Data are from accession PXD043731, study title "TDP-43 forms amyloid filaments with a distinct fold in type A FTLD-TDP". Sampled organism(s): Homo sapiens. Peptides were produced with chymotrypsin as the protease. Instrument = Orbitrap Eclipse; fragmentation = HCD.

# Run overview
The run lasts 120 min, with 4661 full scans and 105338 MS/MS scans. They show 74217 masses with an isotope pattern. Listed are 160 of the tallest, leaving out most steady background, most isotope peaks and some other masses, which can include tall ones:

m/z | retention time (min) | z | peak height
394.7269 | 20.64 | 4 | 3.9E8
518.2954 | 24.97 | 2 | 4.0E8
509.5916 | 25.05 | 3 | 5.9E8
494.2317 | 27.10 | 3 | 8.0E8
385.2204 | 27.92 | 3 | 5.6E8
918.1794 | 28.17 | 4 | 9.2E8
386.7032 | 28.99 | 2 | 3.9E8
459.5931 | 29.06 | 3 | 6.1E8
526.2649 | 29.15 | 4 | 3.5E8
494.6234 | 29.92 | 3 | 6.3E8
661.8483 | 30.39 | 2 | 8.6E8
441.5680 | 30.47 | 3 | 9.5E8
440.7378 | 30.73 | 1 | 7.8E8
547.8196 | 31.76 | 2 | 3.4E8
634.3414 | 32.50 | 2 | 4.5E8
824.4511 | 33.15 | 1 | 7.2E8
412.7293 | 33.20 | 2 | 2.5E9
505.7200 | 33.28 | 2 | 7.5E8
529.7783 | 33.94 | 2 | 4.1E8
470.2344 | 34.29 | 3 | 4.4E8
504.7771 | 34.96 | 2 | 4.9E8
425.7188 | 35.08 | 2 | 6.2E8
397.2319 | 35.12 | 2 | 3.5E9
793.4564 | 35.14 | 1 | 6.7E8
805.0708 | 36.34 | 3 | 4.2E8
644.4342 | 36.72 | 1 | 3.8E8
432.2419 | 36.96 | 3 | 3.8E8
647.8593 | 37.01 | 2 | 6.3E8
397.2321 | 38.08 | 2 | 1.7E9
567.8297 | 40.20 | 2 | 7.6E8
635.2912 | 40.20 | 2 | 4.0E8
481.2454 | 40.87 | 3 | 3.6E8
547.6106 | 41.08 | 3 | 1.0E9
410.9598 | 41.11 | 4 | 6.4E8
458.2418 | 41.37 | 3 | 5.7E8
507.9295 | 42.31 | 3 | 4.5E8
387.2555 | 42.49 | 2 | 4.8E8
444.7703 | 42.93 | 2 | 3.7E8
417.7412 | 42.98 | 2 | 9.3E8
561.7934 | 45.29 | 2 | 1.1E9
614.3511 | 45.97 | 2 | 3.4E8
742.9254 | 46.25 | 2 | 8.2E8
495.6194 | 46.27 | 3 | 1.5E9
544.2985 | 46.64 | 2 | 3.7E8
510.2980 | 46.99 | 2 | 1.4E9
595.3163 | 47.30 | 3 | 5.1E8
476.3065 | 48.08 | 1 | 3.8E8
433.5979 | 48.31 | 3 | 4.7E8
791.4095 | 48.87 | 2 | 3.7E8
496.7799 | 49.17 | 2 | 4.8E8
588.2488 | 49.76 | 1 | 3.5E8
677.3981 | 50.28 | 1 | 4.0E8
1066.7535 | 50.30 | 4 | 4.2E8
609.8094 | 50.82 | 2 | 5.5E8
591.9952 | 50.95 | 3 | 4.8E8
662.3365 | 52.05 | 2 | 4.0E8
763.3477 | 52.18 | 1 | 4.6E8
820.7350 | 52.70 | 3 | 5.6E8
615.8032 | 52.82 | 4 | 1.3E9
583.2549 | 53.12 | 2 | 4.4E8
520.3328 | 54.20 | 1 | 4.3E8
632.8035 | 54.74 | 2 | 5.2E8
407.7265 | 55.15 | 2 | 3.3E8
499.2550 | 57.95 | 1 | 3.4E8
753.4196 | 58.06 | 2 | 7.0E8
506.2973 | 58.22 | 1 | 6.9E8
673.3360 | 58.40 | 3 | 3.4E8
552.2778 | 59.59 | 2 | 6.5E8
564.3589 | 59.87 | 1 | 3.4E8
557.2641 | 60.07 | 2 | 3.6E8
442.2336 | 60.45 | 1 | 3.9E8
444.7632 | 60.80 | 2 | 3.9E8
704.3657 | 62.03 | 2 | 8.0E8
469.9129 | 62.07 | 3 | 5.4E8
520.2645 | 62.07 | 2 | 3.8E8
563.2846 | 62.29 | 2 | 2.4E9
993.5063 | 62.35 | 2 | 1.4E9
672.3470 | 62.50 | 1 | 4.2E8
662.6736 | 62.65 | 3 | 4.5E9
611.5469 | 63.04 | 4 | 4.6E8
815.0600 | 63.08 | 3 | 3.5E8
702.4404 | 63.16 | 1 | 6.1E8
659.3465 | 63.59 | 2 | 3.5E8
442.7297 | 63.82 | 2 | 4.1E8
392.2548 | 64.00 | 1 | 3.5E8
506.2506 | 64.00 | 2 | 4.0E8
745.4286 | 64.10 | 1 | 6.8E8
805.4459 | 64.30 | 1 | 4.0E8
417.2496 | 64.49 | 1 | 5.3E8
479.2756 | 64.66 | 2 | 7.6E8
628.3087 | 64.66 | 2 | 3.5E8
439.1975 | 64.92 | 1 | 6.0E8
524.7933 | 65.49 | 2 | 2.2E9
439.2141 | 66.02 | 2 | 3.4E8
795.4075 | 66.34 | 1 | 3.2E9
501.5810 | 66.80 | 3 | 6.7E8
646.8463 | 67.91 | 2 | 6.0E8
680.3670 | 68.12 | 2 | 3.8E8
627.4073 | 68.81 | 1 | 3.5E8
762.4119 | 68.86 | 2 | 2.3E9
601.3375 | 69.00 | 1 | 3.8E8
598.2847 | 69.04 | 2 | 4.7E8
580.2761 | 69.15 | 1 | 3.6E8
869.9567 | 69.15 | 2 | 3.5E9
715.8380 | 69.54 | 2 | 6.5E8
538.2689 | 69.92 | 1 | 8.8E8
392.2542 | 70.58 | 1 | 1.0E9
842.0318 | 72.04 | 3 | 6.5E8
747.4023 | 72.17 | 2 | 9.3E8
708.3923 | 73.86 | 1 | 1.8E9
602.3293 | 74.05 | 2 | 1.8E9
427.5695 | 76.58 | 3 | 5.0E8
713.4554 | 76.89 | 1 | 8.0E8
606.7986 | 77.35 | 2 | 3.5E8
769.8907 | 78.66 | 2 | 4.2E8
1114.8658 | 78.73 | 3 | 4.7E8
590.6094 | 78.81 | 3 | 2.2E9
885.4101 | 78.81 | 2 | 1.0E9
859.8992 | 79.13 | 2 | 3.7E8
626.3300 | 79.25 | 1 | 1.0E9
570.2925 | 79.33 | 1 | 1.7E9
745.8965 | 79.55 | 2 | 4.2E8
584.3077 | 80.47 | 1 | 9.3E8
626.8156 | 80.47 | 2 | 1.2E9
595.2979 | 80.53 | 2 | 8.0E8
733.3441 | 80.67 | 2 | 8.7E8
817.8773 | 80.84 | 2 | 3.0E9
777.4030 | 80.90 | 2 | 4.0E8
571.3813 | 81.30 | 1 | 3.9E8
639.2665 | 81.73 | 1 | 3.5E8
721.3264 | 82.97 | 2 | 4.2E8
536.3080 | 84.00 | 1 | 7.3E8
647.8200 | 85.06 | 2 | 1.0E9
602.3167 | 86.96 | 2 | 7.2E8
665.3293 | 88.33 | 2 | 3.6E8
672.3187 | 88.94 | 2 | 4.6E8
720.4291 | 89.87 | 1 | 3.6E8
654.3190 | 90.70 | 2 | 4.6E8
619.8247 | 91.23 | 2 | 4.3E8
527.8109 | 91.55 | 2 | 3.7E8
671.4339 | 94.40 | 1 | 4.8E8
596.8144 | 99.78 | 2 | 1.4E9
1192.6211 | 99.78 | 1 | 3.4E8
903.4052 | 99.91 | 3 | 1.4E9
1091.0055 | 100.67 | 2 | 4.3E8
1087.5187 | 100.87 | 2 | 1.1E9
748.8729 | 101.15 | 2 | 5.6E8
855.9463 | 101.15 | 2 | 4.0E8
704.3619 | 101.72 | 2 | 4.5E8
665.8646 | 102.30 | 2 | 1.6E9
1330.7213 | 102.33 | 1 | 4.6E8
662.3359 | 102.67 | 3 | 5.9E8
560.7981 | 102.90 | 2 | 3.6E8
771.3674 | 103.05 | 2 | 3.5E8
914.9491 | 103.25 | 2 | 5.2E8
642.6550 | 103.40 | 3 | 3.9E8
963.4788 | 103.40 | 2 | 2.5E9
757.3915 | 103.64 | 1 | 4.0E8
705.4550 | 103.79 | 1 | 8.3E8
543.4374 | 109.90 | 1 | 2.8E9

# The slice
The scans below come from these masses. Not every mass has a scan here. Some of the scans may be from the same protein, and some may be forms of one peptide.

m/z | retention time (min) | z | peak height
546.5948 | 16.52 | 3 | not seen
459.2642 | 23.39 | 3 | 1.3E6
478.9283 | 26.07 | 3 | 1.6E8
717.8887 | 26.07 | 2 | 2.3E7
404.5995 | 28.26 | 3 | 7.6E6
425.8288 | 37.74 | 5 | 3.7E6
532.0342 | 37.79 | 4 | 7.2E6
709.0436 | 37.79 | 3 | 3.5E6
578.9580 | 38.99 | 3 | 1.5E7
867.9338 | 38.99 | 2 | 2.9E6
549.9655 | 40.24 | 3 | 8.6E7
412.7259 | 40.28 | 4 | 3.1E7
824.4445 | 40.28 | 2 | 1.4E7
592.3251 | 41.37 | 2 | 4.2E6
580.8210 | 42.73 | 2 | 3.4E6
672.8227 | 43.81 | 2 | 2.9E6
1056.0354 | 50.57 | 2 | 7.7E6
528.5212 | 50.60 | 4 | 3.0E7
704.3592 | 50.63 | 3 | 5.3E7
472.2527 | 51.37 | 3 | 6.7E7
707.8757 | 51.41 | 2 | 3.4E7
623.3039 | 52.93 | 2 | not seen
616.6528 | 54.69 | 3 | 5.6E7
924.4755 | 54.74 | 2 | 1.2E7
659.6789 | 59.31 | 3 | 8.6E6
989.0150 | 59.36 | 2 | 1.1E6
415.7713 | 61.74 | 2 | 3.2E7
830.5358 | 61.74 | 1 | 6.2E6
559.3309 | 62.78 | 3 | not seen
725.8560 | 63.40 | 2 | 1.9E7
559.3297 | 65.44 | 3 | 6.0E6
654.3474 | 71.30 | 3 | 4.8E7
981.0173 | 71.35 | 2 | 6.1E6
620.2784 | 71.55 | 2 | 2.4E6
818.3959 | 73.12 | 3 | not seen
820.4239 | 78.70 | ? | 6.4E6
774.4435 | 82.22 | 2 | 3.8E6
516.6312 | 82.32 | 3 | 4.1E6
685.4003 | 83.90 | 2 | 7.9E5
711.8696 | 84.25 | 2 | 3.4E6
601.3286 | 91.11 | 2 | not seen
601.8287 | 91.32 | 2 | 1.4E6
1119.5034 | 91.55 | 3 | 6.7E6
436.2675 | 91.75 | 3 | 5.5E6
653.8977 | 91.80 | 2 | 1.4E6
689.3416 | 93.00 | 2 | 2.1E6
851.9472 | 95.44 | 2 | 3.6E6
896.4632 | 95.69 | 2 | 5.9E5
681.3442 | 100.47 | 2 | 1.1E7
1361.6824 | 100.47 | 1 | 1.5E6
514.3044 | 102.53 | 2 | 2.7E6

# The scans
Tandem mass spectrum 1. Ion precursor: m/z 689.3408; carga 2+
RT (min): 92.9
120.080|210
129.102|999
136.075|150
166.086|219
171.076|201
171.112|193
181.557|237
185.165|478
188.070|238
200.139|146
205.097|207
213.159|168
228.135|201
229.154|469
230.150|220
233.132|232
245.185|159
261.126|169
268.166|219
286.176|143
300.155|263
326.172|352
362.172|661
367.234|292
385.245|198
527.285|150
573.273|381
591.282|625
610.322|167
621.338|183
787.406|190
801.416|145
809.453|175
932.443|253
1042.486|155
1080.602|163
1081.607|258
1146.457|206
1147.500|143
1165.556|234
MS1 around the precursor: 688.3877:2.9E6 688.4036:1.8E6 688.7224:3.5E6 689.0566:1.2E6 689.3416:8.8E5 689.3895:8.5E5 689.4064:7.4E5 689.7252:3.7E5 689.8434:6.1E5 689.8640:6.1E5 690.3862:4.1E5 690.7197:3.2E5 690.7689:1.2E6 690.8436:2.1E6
Annotation:
233.132: a2
245.185: y2
261.126: b2
326.172: internal PLD
362.172: b3
527.285: b6-CH4SO
573.273: b6-H2O
591.282: b6
787.406: y7
801.416: b8
Peptide matches: {"M(+15.99)ITGTAPLDGC(+57.02)IL": 0.90}

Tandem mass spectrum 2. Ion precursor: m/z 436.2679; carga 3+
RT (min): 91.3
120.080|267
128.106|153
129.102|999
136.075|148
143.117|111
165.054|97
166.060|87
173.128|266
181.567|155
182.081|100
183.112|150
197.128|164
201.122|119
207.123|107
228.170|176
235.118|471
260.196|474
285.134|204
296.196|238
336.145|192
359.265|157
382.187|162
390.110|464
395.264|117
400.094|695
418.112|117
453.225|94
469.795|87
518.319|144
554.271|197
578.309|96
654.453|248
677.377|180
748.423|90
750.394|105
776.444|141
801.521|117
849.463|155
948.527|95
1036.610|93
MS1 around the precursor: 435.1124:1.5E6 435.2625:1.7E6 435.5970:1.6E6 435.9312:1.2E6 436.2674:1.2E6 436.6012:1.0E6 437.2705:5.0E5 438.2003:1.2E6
Annotation:
120.080: imm F
173.128: a2
183.112: b2-H2O
201.122: b2
260.196: y2
296.196: internal PVV
359.265: y3
382.187: internal PHF
395.264: internal PVVV
453.225: internal APHF
469.795: y8++
518.319: y9++
578.309: internal PHFPV
654.453: y6
677.377: internal PHFPVV
750.394: b7
801.521: y7
849.463: b8
948.527: b9
Peptide matches: {"VTAPHFPVVVKL": 0.99}

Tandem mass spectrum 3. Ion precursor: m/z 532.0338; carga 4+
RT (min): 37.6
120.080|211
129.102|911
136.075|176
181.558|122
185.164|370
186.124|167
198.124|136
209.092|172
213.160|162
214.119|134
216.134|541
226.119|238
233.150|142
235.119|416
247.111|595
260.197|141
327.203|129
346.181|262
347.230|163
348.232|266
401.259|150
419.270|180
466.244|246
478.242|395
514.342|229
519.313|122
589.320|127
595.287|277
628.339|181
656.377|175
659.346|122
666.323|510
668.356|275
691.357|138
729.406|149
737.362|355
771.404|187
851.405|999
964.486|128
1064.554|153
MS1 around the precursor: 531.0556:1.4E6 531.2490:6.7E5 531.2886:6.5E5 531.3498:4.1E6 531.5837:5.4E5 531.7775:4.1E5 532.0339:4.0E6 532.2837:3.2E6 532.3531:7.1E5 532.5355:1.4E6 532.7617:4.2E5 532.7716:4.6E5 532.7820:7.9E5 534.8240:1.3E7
Annotation:
216.134: a2
226.119: b2-H2O
233.150: y2
346.181: b6++
466.244: b9-NH3++
478.242: b4
519.313: y5
589.320: y11++
628.339: b12++
656.377: y6
659.346: y13-H2O++
668.356: y13++
691.357: b6
771.404: y7
1064.554: y10
Peptide matches: {"DKPHVNVGTIGHVDHGKTTL": 0.99}

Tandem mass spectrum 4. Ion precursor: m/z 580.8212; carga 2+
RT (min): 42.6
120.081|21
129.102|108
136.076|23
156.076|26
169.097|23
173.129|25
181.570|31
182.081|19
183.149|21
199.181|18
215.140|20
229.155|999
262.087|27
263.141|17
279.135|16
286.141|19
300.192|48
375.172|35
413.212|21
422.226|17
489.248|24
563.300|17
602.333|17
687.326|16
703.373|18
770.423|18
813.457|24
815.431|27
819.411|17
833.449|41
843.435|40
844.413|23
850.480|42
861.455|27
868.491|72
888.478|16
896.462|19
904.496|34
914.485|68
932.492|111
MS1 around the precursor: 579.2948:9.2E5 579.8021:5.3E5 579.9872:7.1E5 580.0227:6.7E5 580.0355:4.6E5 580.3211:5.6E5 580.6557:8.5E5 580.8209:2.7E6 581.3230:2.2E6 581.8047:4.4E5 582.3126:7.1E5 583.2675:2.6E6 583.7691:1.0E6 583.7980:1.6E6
Annotation:
169.097: internal AP
215.140: internal IT
229.155: y2
262.087: internal NM(+15.99)
300.192: y3
375.172: internal NM(+15.99)I
422.226: b8-H2O++
489.248: b4
602.333: b5
703.373: b6
833.449: a8
843.435: b8-H2O
844.413: b8-NH3
861.455: b8
868.491: b9-CH4SO
904.496: a9
914.485: b9-H2O
932.492: b9
Peptide matches: {"VKNM(+15.99)ITGTAPL": 0.99}

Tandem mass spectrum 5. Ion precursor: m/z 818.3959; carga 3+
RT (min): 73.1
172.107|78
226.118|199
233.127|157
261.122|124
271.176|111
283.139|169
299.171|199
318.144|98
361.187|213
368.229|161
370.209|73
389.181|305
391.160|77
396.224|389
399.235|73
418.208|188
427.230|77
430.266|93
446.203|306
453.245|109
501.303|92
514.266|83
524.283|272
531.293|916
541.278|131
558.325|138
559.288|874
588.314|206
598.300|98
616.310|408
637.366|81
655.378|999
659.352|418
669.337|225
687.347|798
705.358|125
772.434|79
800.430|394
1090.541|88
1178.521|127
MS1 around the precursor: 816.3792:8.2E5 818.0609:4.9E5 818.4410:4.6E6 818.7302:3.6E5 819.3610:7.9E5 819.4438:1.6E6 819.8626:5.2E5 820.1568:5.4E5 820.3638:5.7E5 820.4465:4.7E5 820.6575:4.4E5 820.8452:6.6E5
Annotation:
1090.541: b12
1178.521: y11
Peptide matches: {"KVSGSATGTVSDLAPGQSGMDDMKL selected as M+1": 0.30}

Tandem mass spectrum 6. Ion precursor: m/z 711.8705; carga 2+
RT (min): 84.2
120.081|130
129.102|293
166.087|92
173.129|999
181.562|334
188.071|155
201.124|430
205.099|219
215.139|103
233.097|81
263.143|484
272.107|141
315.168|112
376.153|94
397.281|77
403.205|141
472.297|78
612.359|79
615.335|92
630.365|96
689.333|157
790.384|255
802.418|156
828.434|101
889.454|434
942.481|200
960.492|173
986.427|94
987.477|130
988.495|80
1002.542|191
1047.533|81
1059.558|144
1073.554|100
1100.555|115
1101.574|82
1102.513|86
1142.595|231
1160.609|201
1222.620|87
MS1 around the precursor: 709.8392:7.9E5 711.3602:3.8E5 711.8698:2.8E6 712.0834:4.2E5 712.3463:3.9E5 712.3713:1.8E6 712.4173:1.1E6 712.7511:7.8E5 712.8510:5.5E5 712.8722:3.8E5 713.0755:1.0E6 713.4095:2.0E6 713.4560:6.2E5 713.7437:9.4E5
Annotation:
173.129: a2
201.124: b2
233.097: internal TM
263.143: y2
315.168: b3
403.205: y4-H2O
472.297: internal KMVI
790.384: b7
889.454: b8
1002.542: b9
1059.558: b10
1142.595: b11-H2O
1160.609: b11
1222.620: y11
Peptide matches: {"TVNSEKMVIGTML": 0.99}

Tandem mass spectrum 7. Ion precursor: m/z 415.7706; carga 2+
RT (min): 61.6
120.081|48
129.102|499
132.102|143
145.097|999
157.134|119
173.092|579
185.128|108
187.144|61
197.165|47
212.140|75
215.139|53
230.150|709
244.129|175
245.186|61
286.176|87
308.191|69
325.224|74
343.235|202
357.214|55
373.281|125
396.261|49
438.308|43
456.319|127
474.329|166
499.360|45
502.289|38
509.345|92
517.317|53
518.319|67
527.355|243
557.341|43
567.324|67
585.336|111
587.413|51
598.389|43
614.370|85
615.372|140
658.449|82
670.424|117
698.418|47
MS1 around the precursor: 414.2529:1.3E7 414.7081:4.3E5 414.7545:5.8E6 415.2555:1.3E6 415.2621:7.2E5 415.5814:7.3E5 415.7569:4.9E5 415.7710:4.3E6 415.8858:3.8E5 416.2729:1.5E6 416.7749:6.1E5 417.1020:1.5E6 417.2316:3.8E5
Annotation:
132.102: y1
145.097: a2
157.134: internal AI-CO
173.092: b2
185.128: internal AI
187.144: internal IT-CO
212.140: internal TK-H2O
215.139: internal IT
230.150: internal TK
244.129: b3
245.186: y2
286.176: internal AIT
325.224: internal ITK-H2O
343.235: internal ITK
357.214: b4
373.281: y3
456.319: y4-H2O
474.329: y4
587.413: y5
658.449: y6
Peptide matches: {"TAAITKIL": 0.99}

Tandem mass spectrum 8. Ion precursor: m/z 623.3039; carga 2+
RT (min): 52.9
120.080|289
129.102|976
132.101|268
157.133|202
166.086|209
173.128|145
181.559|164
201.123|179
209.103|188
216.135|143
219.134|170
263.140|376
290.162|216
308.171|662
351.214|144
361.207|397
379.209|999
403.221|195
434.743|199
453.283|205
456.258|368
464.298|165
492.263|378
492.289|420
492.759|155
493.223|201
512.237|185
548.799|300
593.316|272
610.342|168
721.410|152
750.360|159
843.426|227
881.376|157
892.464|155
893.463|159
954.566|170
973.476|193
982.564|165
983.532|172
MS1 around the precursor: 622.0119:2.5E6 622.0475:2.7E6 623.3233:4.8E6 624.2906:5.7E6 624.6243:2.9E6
Annotation:
120.080: imm F
512.237: y4
843.426: y7
Peptide matches: {"ATTEAFIDSKY": 0.60}

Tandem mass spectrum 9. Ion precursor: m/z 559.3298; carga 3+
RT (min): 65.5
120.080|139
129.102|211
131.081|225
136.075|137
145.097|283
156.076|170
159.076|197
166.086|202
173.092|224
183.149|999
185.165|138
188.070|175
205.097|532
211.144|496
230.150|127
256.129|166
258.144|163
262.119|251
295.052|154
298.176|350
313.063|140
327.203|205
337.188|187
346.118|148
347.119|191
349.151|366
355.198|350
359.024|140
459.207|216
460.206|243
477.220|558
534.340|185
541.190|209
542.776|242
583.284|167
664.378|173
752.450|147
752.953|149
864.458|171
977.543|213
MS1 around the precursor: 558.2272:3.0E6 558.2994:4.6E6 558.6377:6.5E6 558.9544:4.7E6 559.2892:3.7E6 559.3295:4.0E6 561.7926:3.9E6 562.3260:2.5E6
Annotation:
120.080: imm F
129.102: y1-H2O
145.097: a2
173.092: b2
664.378: y7
752.450: y15++
752.953: y15++ M+1
864.458: y9
977.543: y10
Peptide matches: {"TAAITKILAEGGGAKFK": 0.90}

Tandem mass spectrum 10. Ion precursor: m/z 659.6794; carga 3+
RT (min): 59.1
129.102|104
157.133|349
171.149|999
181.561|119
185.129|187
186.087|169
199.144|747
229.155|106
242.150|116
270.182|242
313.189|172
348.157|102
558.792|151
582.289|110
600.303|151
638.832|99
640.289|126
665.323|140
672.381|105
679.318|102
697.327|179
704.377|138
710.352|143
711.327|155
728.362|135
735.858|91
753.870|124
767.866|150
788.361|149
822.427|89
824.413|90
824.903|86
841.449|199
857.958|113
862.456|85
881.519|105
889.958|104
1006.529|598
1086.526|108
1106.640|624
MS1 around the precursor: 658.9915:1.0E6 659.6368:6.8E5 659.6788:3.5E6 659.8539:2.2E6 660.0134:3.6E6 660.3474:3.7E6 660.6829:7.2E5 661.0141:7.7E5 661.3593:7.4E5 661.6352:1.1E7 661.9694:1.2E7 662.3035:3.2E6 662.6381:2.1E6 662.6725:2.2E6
Annotation:
171.149: a2
199.144: b2
242.150: internal VAA
270.182: b3
672.381: y12-CH4SO++
704.377: y12++
881.519: y7
889.958: y16++
1106.640: y9
Peptide matches: {"VVAANDGPM(+15.99)PQTREHLLL": 0.90}

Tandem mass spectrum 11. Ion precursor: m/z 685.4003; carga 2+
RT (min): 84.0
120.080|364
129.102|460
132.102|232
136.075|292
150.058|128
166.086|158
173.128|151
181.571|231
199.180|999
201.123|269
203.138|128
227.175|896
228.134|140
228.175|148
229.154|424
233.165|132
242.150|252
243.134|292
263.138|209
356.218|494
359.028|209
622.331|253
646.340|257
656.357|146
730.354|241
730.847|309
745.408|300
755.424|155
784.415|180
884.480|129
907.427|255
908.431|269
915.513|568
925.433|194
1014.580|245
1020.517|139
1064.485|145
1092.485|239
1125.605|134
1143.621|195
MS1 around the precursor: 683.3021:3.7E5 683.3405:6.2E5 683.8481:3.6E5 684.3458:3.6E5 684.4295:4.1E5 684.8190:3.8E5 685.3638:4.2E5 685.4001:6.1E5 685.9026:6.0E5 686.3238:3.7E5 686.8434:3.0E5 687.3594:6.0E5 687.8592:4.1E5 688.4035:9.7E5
Annotation:
132.102: y1
199.180: a2
227.175: b2
242.150: y2-H2O
243.134: y2-NH3
356.218: b3
646.340: y5
745.408: y6
915.513: y8
1014.580: y9
1125.605: y10-H2O
1143.621: y10
Peptide matches: {"LLEVGIVKEEQL": 0.99}

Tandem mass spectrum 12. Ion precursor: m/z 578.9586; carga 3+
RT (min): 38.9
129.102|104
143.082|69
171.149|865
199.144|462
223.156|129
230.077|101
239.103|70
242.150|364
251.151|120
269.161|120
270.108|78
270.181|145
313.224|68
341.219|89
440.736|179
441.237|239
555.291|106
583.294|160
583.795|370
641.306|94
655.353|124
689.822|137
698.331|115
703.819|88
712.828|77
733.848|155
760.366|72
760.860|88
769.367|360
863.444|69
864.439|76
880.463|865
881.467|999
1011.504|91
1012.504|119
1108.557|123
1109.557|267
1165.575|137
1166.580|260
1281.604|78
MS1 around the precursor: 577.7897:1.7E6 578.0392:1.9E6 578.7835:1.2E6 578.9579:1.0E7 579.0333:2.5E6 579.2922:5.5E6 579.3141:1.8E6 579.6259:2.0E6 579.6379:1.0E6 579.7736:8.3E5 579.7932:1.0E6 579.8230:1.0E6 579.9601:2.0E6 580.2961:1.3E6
Against scan 10, this peptide measures about 242.16 Da lighter. Recurring here: scan 10's b2 and b3. Moved by the same mass, divided by the ion's charge: scan 10's y12++ to 583.294 (y10++ here).
Annotation:
143.082: internal AA
171.149: a2
199.144: b2
230.077: internal ND
242.150: internal VAA
251.151: y2-H2O
269.161: y2
270.108: internal DGP
270.181: b3
313.224: a4
341.219: b4
440.736: y7++
583.294: y10++
655.353: y5
863.444: y7-NH3
880.463: y7
1011.504: y8
1108.557: y9
1165.575: y10
Peptide matches: {"VVAANDGPMPQTREHL": 0.99}

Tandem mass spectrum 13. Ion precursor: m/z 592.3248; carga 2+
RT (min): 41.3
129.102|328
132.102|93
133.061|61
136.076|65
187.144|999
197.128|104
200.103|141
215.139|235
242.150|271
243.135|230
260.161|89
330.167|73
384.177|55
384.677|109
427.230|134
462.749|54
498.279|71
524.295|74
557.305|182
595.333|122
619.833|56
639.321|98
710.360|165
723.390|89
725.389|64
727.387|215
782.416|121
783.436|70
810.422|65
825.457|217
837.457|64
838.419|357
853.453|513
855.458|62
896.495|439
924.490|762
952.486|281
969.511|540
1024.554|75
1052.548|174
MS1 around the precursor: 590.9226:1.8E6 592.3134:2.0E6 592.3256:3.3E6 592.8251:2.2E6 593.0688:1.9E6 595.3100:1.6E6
Annotation:
132.102: y1
187.144: a2
197.128: b2-H2O
200.103: internal AQ
215.139: b2
242.150: y2-H2O
243.135: y2-NH3
260.161: y2
330.167: b3
427.230: b9++
462.749: b10++
557.305: b5
725.389: b7
782.416: b8
825.457: a9
837.457: y9-NH3
853.453: b9
896.495: a10
924.490: b10
952.486: y10-NH3
969.511: y10
1024.554: a11
1052.548: b11
Peptide matches: {"TLDARPAGAAQL": 0.99}

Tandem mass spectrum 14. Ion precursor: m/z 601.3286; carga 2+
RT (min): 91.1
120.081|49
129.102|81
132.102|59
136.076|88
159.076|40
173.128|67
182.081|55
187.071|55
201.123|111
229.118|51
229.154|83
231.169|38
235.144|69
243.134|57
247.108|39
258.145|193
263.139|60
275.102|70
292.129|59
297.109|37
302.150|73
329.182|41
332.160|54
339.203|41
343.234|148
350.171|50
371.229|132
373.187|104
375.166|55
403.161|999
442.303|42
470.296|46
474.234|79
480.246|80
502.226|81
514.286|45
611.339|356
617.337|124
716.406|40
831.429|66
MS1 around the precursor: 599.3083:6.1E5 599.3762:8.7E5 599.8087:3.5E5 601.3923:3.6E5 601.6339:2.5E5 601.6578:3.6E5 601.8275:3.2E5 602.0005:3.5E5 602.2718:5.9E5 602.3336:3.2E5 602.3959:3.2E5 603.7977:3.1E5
Annotation:
132.102: y1
136.076: imm Y
235.144: a2
243.134: y2-H2O
263.139: b2
329.182: internal SIQ
332.160: b3-H2O
339.203: internal IQP
350.171: b3
480.246: internal PPVGE
514.286: y5
611.339: y6
Peptide matches: {"YVSIQPPVGEL": 0.90}

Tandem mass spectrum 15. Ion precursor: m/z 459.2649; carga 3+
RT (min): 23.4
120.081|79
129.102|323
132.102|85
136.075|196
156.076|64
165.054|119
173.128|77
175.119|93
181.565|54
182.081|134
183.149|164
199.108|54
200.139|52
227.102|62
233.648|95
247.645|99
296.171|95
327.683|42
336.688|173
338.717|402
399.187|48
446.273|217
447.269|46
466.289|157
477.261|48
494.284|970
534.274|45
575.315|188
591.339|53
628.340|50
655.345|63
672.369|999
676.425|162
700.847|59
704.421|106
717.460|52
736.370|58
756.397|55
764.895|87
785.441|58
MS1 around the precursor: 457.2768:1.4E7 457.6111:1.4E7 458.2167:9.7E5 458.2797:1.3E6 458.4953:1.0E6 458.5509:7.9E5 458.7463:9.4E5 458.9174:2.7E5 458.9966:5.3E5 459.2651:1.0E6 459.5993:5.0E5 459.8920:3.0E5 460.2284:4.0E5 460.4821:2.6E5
Annotation:
175.119: y1
199.108: internal PE-CO
227.102: internal PE
247.645: b4++
296.171: b5++
327.683: y6-H2O++
336.688: y6++
399.187: internal PETA
446.273: y4
466.289: a4
477.261: b4-NH3
494.284: b4
575.315: y5
591.339: b5
655.345: y6-NH3
672.369: y6
676.425: a6
704.421: b6
Peptide matches: {"LRSHPLPETAVR": 0.99}

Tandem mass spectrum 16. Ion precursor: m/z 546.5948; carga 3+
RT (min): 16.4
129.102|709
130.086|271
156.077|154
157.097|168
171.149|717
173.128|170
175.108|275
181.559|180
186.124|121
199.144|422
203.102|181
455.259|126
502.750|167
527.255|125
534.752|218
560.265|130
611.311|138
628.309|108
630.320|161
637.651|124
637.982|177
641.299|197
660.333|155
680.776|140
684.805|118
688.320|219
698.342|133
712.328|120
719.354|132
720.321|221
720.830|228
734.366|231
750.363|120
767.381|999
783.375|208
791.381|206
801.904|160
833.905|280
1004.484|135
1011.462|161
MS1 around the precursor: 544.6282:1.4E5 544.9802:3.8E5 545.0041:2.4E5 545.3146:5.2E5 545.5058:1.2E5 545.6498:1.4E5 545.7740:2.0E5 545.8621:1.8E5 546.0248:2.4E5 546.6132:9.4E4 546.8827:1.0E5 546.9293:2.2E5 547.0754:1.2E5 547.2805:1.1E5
Compared with scan 10, this peptide measures about 339.25 Da lighter. Shared peaks include scan 10's b2. Moved by the same mass, divided by the ion's charge: that scan's y9 to 767.381 (y6 here), y12++ to 534.752 (y9++ here), y16++ to 720.321 (y13++ here).
Annotation:
156.077: y1
171.149: a2
199.144: b2
455.259: b5
502.750: y9-CH4SO++
534.752: y9++
684.805: y12++
688.320: y13-CH4SO++
720.321: y13++
720.830: y13++ M+1
750.363: y6-NH3
767.381: y6
1011.462: y8
Peptide matches: {"VVAANDGPM(+15.99)PQTREH": 0.75, "VVAANDGP(+15.99)MPQTREH": 0.20}
The peaks do not settle the modification site.

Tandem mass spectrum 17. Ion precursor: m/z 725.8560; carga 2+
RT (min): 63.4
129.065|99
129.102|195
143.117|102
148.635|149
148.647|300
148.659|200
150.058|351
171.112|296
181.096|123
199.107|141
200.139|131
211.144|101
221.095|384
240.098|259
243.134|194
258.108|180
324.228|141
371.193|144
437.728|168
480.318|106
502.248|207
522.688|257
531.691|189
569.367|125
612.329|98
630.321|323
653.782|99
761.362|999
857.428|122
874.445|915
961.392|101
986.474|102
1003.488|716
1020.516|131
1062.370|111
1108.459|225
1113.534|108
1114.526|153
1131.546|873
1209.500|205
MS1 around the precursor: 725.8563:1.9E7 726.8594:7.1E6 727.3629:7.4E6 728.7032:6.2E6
Annotation:
143.117: internal VA-CO
150.058: y1
171.112: internal VA
200.139: b2
221.095: y2
240.098: internal EQ-H2O
243.134: internal LE
258.108: internal EQ
371.193: internal LEQ
437.728: b9++
502.248: b10++
630.321: b7
761.362: b8
874.445: b9
1003.488: b10
1113.534: b11-H2O
1114.526: b11-NH3
1131.546: b11
Peptide matches: {"KANTGSAMLEQVAM": 0.99}

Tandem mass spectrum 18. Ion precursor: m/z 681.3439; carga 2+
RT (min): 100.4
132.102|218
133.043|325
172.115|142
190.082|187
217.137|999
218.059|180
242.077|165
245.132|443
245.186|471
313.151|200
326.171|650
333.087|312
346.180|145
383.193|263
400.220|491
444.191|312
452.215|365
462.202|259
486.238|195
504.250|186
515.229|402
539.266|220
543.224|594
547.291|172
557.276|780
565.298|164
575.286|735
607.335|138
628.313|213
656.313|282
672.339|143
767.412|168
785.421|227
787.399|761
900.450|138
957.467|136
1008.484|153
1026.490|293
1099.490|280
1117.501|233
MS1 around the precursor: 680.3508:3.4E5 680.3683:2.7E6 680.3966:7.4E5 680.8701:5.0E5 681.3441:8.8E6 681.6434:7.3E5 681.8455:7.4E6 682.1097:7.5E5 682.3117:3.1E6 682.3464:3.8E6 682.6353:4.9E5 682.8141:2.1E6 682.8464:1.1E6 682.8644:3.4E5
Against scan 1, the neutral mass is about 15.99 Da lighter. The peaks in common include scan 1's y2 and y7. Shifted by that mass: that scan's b2 to 245.132, b3 to 346.180, b6 to 575.286, b8 to 785.421.
Annotation:
132.102: y1
133.043: imm C(cam)
217.137: a2
218.059: internal GC(+57.02)
245.132: b2
245.186: y2
326.171: internal PLD
333.087: internal DGC(+57.02)
346.180: b3
383.193: internal PLDG
486.238: b5-H2O
504.250: b5
543.224: internal PLDGC(+57.02)
547.291: a6
557.276: b6-H2O
575.286: b6
672.339: b7
767.412: b8-H2O
785.421: b8
787.399: y7
900.450: b9
957.467: b10
1099.490: b11-H2O
1117.501: b11
Peptide matches: {"MITGTAPLDGC(+57.02)IL": 0.99}

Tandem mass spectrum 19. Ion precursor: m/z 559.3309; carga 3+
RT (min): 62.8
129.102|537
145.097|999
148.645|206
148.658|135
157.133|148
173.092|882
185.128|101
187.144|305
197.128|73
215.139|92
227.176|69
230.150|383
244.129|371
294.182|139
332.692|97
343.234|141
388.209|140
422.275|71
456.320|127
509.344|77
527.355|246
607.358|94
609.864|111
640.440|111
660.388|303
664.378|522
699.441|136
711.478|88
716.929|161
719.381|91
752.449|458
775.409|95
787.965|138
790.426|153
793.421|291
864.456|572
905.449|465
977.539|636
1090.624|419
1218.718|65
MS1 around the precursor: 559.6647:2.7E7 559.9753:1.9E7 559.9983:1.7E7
Same precursor as scan 9, but 3 min earlier. The peaks in common include that scan's b2, y7, y9, y10 and y15++.
Annotation:
129.102: y1-H2O
145.097: a2
157.133: internal AI-CO
173.092: b2
185.128: internal AI
187.144: internal IT-CO
197.128: internal IT-H2O
215.139: internal IT
227.176: internal IL
230.150: internal TK
244.129: b3
294.182: y2
332.692: y7++
343.234: internal ITK
388.209: y8-H2O++
422.275: y3
456.320: internal ITKI
607.358: y6
609.864: y12++
660.388: y13++
664.378: y7
699.441: b7
716.929: y14++
752.449: y15++
775.409: y8-H2O
787.965: y16++
793.421: y8
864.456: y9
977.539: y10
1090.624: y11
1218.718: y12
Peptide matches: {"TAAITKILAEGGGAKFK": 0.99}

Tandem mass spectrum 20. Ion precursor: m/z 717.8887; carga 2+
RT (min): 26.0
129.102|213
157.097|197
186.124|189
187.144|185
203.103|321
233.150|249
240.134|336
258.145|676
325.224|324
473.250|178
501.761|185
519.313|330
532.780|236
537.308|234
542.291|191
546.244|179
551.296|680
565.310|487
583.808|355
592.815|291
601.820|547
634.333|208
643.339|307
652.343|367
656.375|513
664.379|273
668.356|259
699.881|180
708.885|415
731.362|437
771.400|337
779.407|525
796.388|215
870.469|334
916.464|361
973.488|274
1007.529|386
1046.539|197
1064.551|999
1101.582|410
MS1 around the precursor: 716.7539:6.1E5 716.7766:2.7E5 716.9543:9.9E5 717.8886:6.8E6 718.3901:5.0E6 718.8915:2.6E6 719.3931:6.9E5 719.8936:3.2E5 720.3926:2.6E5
Against scan 3, this peptide measures about 690.34 Da lighter. The peaks in common include that scan's y2, y5, y6, y7, y10 and y13++.
Annotation:
129.102: a2
157.097: b2
186.124: internal GK
203.103: internal TT
233.150: y2
240.134: b3-H2O
258.145: b3
519.313: y5
532.780: y10++
542.291: b11-H2O++
551.296: b11++
565.310: b6
592.815: b12-H2O++
601.820: b12++
643.339: b13-H2O++
652.343: b13++
656.375: y6
664.379: b7
668.356: y13++
708.885: p-H2O++
771.400: y7
779.407: b8
870.469: y8
916.464: b9
973.488: b10
1007.529: y9
1046.539: y10-H2O
1064.551: y10
1101.582: b11
Peptide matches: {"VGTIGHVDHGKTTL": 0.99}

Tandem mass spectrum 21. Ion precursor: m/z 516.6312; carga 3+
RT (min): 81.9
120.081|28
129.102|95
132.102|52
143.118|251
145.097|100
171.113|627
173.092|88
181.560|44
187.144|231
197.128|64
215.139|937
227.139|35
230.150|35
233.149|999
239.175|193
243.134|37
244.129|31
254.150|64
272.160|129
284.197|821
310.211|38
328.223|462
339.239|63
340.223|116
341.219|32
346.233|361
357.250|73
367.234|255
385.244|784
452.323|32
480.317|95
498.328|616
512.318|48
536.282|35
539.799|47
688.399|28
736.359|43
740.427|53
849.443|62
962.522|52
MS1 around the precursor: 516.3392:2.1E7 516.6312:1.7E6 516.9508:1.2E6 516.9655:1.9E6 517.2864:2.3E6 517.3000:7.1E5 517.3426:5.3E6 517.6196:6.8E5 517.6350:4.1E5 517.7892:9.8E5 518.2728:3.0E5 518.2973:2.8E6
Compared with scan 9, the neutral mass is about 128.10 Da lighter. Recurring here: scan 9's b2. Shifted by that mass, divided by the ion's charge: that scan's y7 to 536.282 (y6 here), y9 to 736.359 (y8 here), y10 to 849.443 (y9 here), y15++ to 688.399 (y14++ here).
Annotation:
120.081: imm F
145.097: a2
173.092: b2
244.129: b3
341.219: b7-H2O++
536.282: y6
688.399: y14++
736.359: y8
849.443: y9
962.522: y10
Peptide matches: {"TAAITKILAEGGGAKF": 0.90}

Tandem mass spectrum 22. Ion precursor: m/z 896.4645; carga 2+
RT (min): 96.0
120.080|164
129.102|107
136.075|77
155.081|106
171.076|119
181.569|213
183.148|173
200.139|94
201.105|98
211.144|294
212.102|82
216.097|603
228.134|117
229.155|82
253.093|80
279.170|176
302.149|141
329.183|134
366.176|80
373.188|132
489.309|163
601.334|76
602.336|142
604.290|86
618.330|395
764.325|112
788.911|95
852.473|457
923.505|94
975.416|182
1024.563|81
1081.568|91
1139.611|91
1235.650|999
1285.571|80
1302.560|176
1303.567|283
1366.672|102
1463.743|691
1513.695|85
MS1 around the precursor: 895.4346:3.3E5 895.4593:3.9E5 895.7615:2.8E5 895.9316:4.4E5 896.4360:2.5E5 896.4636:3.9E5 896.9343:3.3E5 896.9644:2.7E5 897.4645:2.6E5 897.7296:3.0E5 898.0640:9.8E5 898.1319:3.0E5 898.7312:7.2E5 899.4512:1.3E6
Annotation:
155.081: internal PG
183.148: internal LP-CO
211.144: internal LP
212.102: internal PGG
216.097: b2
302.149: y2
329.183: b3
618.330: y12++
788.911: y15++
852.473: y7
923.505: y8
1024.563: y9
1081.568: y10
1235.650: y12
1366.672: y13
1463.743: y14
Peptide matches: {"SQLPMPGGTAPSPLRPW": 0.99}

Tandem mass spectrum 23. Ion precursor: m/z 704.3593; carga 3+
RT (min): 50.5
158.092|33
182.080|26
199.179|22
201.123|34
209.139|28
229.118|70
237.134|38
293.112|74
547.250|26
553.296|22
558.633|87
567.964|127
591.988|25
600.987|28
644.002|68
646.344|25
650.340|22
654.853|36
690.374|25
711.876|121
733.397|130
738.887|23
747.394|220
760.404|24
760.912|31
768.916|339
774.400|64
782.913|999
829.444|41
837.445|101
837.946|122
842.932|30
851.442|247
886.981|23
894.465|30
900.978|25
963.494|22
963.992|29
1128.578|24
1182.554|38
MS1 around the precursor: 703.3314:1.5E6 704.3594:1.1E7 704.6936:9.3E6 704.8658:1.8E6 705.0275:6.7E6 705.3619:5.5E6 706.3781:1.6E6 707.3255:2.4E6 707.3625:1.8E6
Annotation:
158.092: a2
182.080: y1
201.123: internal VE-CO
209.139: internal HV-CO
229.118: internal VE
237.134: internal HV
293.112: y2-H2O
547.250: y4
646.344: b12-NH3++
654.853: b12++
711.876: b13++
738.887: b14-NH3++
747.394: b14++
774.400: b15-NH3++
782.913: b15++
842.932: b16-NH3++
851.442: b16++
900.978: b17++
963.494: y17++
963.992: y17++ M+1
Peptide matches: {"NAPEERARGITINAAHVEY": 0.90}

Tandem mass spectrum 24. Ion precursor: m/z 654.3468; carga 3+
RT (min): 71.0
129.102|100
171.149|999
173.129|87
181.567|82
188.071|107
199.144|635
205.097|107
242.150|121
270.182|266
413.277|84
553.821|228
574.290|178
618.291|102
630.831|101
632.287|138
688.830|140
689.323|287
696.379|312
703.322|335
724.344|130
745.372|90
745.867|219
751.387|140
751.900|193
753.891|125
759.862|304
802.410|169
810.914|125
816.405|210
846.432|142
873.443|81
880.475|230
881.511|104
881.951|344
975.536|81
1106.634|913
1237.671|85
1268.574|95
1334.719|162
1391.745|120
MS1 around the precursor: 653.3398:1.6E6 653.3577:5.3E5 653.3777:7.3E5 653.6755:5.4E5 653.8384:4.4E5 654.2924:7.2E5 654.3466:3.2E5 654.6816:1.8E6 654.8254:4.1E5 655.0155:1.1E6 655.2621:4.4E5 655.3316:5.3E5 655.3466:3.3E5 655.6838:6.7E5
Compared with scan 10, this peptide measures about 16.00 Da lighter. The peaks in common include scan 10's b2, b3 and y9. Moved by the same mass, divided by the ion's charge: scan 10's y12++ to 696.379, y16++ to 881.951.
Annotation:
171.149: a2
199.144: b2
242.150: internal VAA
270.182: b3
553.821: y9++
696.379: y12++
745.372: y13-NH3++
753.891: y13++
810.914: y14++
846.432: y15++
873.443: y16-NH3++
881.951: y16++
1106.634: y9
1237.671: y10
1334.719: y11
1391.745: y12
Peptide matches: {"VVAANDGPMPQTREHLLL": 0.99}

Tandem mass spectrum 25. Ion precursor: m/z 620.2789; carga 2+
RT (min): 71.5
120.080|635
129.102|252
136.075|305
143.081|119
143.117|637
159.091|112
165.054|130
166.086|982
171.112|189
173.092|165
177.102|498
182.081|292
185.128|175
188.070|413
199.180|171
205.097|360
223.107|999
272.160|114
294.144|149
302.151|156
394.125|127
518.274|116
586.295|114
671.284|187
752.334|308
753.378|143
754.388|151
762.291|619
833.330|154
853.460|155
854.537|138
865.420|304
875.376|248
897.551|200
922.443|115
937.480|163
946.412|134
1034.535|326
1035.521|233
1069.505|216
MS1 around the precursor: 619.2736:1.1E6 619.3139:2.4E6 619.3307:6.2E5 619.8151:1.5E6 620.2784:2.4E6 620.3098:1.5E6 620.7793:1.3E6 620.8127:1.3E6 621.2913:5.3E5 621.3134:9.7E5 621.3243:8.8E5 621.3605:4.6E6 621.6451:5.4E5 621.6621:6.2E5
Annotation:
120.080: imm F
166.086: y1
185.128: b2
205.097: y2-H2O
223.107: y2
294.144: y3
762.291: b7
875.376: b8
946.412: b9
Peptide matches: {"IAAEC(+57.02)GC(+57.02)IAAGF": 0.99}

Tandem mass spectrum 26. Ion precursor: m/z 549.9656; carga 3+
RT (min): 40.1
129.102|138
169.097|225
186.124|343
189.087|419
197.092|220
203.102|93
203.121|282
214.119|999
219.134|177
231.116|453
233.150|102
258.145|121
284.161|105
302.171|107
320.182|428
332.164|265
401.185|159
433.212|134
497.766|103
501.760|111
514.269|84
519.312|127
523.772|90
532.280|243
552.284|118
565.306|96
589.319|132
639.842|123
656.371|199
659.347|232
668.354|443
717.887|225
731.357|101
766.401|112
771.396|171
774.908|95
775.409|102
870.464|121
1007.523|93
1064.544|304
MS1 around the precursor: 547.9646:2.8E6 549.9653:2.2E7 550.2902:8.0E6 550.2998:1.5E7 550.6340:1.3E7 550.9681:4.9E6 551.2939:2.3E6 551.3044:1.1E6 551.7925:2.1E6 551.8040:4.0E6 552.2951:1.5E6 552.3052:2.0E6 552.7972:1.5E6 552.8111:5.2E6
Against scan 20, this peptide measures about 213.11 Da heavier. Shared peaks include scan 20's y2, y5, y6, y7, y8, y9, y10 and y13++.
Annotation:
186.124: a2
197.092: b2-NH3
203.102: internal TT
214.119: b2
233.150: y2
258.145: internal VGT
519.312: y5
523.772: y10-H2O++
589.319: y11++
639.842: y12++
656.371: y6
659.347: y13-H2O++
668.354: y13++
717.887: y14++
766.401: y15-NH3++
771.396: y7
774.908: y15++
775.409: y15++ M+1
870.464: y8
1007.523: y9
1064.544: y10
Peptide matches: {"VNVGTIGHVDHGKTTL": 0.99}

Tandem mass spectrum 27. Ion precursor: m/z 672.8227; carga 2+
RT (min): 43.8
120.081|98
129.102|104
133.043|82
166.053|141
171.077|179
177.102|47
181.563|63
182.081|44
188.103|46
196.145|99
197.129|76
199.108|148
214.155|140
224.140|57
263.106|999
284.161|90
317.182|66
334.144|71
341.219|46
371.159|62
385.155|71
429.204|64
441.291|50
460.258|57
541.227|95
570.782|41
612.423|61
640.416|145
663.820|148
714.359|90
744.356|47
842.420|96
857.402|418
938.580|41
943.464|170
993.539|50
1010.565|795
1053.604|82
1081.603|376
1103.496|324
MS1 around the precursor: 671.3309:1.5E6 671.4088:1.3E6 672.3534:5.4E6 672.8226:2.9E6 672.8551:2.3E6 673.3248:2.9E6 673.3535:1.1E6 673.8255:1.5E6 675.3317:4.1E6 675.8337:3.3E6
Annotation:
120.081: imm F
133.043: imm C(cam)
182.081: y1
214.155: a2
224.140: b2-H2O
385.155: b3-NH3
663.820: p-H2O++
714.359: y5
842.420: y6
943.464: y7
1103.496: y8
Peptide matches: {"QLC(+57.02)TQTRQFY": 0.99}

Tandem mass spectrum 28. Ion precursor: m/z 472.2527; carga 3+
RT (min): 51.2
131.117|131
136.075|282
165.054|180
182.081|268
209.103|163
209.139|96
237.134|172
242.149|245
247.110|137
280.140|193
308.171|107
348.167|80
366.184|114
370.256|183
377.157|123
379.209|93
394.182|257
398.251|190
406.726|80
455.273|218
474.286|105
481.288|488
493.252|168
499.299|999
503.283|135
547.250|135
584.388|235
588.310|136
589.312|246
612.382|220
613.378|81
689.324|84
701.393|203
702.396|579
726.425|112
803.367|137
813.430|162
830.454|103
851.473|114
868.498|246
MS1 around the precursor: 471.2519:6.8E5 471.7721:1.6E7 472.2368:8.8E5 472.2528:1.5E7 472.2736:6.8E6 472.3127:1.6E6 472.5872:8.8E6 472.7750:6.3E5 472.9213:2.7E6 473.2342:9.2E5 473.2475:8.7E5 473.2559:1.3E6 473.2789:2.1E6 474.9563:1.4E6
Compared with scan 23, this peptide measures about 696.32 Da lighter. Shared peaks include scan 23's y1 and y4. Moved by the same mass, divided by the ion's charge: scan 23's b16++ to 503.283 (b10++ here).
Annotation:
136.075: imm Y
182.081: y1
209.103: internal AH
209.139: internal HV-CO
237.134: internal HV
280.140: internal AAH
308.171: internal AHV
370.256: a4
379.209: internal AAHV
394.182: internal NAAH
398.251: b4
481.288: b5-H2O
499.299: b5
503.283: b10++
547.250: y4
584.388: a6
612.382: b6
689.324: y6
726.425: b7
803.367: y7
851.473: b9-NH3
868.498: b9
Peptide matches: {"ARGITINAAHVEY": 0.99}

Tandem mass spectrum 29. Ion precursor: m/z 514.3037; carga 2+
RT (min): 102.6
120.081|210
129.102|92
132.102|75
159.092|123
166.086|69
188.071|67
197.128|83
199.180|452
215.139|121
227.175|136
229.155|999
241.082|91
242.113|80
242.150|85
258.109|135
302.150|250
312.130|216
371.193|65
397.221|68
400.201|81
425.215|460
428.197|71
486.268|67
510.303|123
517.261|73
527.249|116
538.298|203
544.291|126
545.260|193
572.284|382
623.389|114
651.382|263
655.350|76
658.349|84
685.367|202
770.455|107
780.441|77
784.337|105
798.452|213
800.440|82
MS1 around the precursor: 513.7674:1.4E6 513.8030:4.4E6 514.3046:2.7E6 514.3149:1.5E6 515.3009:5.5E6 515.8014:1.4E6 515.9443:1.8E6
Annotation:
120.081: imm F
132.102: y1
199.180: a2
227.175: b2
229.155: y2
312.130: internal SSH
425.215: internal LSSH
510.303: a5
538.298: b5
623.389: a6
651.382: b6
770.455: a7
780.441: b7-H2O
798.452: b7
Peptide matches: {"LLSSHLFPL selected as M+1": 0.95}

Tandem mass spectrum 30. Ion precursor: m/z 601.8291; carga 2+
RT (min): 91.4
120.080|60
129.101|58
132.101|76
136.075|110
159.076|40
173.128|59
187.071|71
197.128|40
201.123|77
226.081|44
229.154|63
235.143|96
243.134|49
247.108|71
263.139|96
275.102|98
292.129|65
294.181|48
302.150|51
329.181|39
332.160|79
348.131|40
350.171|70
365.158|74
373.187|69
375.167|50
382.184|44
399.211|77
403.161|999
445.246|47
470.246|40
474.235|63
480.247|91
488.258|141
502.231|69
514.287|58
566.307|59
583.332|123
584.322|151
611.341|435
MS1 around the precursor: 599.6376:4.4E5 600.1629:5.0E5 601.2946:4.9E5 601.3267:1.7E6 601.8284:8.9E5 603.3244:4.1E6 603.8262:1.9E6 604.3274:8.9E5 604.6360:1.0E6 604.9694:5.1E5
Annotation:
132.101: y1
136.075: imm Y
235.143: a2
243.134: y2-H2O
263.139: b2
294.181: internal PPV
329.181: internal SIQ
332.160: b3-H2O
350.171: b3
445.246: b4-H2O
480.247: internal PPVGE
514.287: y5
611.341: y6
Peptide matches: {"YVSIQPPVGEL selected as M+1": 0.99}

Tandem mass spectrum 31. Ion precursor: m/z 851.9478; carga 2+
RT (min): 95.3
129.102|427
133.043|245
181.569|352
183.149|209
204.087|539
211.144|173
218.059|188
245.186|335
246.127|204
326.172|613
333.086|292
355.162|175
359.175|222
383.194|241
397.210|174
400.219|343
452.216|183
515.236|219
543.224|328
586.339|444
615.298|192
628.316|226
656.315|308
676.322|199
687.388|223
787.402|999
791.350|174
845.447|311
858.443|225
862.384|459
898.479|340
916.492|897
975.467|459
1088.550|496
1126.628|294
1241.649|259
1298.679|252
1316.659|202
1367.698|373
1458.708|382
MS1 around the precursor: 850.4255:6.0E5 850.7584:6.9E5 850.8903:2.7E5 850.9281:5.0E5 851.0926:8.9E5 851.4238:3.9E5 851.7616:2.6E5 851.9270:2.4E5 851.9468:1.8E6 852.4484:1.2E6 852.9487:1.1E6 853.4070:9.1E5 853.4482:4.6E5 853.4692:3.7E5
Against scan 18, this peptide measures about 341.21 Da heavier. Shared peaks include scan 18's y2 and y7. Moved by the same mass: scan 18's b2 to 586.339 (b5 here), b3 to 687.388 (b6 here), b5 to 845.447 (b8 here), b6 to 916.492 (b9 here), b8 to 1126.628 (b11 here).
Annotation:
133.043: imm C(cam)
211.144: b2-NH3
245.186: y2
326.172: internal PLD
333.086: internal DGC(+57.02)
359.175: internal NMI
383.194: internal PLDG
397.210: internal APLD
543.224: internal PLDGC(+57.02)
586.339: b5
687.388: b6
787.402: y7
845.447: b8
858.443: y8
898.479: b9-H2O
916.492: b9
1126.628: b11
1241.649: b12
1298.679: b13
1458.708: b14
Peptide matches: {"VKNMITGTAPLDGC(+57.02)IL": 0.98}

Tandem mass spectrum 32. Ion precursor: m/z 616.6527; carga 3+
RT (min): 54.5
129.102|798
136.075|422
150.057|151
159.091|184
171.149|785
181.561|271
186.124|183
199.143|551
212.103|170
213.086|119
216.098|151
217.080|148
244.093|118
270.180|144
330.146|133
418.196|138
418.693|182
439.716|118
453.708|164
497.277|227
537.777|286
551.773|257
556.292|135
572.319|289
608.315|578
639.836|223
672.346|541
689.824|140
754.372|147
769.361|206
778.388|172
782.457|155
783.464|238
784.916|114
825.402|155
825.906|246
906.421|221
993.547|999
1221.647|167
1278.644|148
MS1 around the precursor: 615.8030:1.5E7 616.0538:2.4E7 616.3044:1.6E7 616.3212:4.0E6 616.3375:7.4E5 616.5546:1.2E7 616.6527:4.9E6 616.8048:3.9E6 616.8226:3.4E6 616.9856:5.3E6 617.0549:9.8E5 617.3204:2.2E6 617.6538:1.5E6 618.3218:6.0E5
Relative to scan 12, this peptide measures about 113.08 Da heavier. The peaks in common include that scan's b2 and b3. Shifted by that mass, divided by the ion's charge: that scan's y7 to 993.547 (y8 here), y7++ to 497.277 (y8++ here), y9 to 1221.647 (y10 here), y10 to 1278.644 (y11 here), y10++ to 639.836 (y11++ here).
Annotation:
171.149: a2
199.143: b2
270.180: b3
497.277: y8++
639.836: y11++
754.372: y13++
825.402: y15++
825.906: y15++ M+1
993.547: y8
1221.647: y10
1278.644: y11
Peptide matches: {"VVAANDGPMPQTREHLL": 0.90}

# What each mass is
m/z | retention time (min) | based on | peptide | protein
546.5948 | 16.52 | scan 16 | VVAANDGPM(+15.99)PQTREH (site uncertain) | TUFM
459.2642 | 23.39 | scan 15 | LRSHPLPETAVR | XAB2
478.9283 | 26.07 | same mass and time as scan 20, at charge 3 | VGTIGHVDHGKTTL | TUFM
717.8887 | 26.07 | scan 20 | VGTIGHVDHGKTTL | TUFM
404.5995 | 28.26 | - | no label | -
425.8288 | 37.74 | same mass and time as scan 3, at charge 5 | DKPHVNVGTIGHVDHGKTTL | TUFM
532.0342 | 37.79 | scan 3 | DKPHVNVGTIGHVDHGKTTL | TUFM
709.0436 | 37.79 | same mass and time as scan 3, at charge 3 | DKPHVNVGTIGHVDHGKTTL | TUFM
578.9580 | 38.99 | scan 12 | VVAANDGPMPQTREHL | TUFM
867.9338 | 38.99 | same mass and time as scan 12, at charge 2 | VVAANDGPMPQTREHL | TUFM
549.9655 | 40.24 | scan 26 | VNVGTIGHVDHGKTTL | TUFM
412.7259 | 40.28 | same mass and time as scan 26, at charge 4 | VNVGTIGHVDHGKTTL | TUFM
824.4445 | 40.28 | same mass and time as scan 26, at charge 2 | VNVGTIGHVDHGKTTL | TUFM
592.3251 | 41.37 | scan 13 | TLDARPAGAAQL | AP3B2
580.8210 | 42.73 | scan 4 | VKNM(+15.99)ITGTAPL | TUFM
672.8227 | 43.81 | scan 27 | QLC(+57.02)TQTRQFY | AP3B2
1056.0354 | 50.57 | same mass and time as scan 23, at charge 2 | NAPEERARGITINAAHVEY | TUFM
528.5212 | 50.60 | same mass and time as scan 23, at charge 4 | NAPEERARGITINAAHVEY | TUFM
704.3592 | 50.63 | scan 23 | NAPEERARGITINAAHVEY | TUFM
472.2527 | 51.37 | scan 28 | ARGITINAAHVEY | TUFM
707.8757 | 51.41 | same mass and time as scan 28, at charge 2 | ARGITINAAHVEY | TUFM
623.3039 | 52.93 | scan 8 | ATTEAFIDSKY (uncertain) | SYN3, if the peptide is right
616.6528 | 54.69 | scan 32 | VVAANDGPMPQTREHLL | TUFM
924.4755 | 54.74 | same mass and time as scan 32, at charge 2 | VVAANDGPMPQTREHLL | TUFM
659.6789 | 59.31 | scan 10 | VVAANDGPM(+15.99)PQTREHLLL | TUFM
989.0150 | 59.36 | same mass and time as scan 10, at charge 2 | VVAANDGPM(+15.99)PQTREHLLL | TUFM
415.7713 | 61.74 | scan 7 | TAAITKIL | TUFM
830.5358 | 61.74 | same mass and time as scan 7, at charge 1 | TAAITKIL | TUFM
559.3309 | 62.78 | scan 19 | TAAITKILAEGGGAKFK | TUFM
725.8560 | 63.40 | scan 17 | KANTGSAMLEQVAM | SYN3
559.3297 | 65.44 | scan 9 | TAAITKILAEGGGAKFK | TUFM
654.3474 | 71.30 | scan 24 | VVAANDGPMPQTREHLLL | TUFM
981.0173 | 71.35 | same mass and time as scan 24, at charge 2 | VVAANDGPMPQTREHLLL | TUFM
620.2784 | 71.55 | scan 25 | IAAEC(+57.02)GC(+57.02)IAAGF | MBOAT7
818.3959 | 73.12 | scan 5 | KVSGSATGTVSDLAPGQSGMDDMKL selected as M+1 (only a guess) | XAB2, if the peptide is right
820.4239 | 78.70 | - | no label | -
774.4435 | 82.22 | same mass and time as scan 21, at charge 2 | TAAITKILAEGGGAKF | TUFM
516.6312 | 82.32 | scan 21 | TAAITKILAEGGGAKF | TUFM
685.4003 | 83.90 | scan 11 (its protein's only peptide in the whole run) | LLEVGIVKEEQL | EIF1B (rests on one peptide)
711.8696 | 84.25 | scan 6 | TVNSEKMVIGTML | AP3B2
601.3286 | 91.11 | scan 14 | YVSIQPPVGEL | AP3B2
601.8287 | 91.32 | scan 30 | YVSIQPPVGEL selected as M+1 | AP3B2
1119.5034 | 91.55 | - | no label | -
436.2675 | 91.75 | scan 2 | VTAPHFPVVVKL | SYN3
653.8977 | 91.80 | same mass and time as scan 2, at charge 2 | VTAPHFPVVVKL | SYN3
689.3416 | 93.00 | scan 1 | M(+15.99)ITGTAPLDGC(+57.02)IL | TUFM
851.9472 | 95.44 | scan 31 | VKNMITGTAPLDGC(+57.02)IL | TUFM
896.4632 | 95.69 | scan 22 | SQLPMPGGTAPSPLRPW | SYN3
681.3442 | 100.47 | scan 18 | MITGTAPLDGC(+57.02)IL | TUFM
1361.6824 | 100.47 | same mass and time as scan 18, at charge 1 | MITGTAPLDGC(+57.02)IL | TUFM
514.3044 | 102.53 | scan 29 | LLSSHLFPL selected as M+1 | MBOAT7

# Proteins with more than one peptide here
- Scans 1, 3, 4, 7, 9, 10, 12, 16, 18, 19, 20, 21, 23, 24, 26, 28, 31 and 32: 15 peptides of Elongation factor Tu, mitochondrial (TUFM, P49411). These scans cover residues 57-93, 100-118 and 137-170 of its 455 residues.
- Scans 2, 17 and 22: 3 peptides of Synapsin-3 (SYN3, O14994). These scans cover residues 238-249, 315-328 and 394-410 of its 580 residues. Scan 8 may belong here too.
- Scans 6, 13, 14, 27 and 30: 4 peptides of AP-3 complex subunit beta-2 (AP3B2, Q13367). These scans cover residues 952-971 and 1048-1072 of its 1082 residues.
- Scans 25 and 29: 2 peptides of Membrane-bound acylglycerophosphatidylinositol O-acyltransferase MBOAT7 (MBOAT7, Q96N66). These scans cover residues 206-214 and 250-261 of its 472 residues.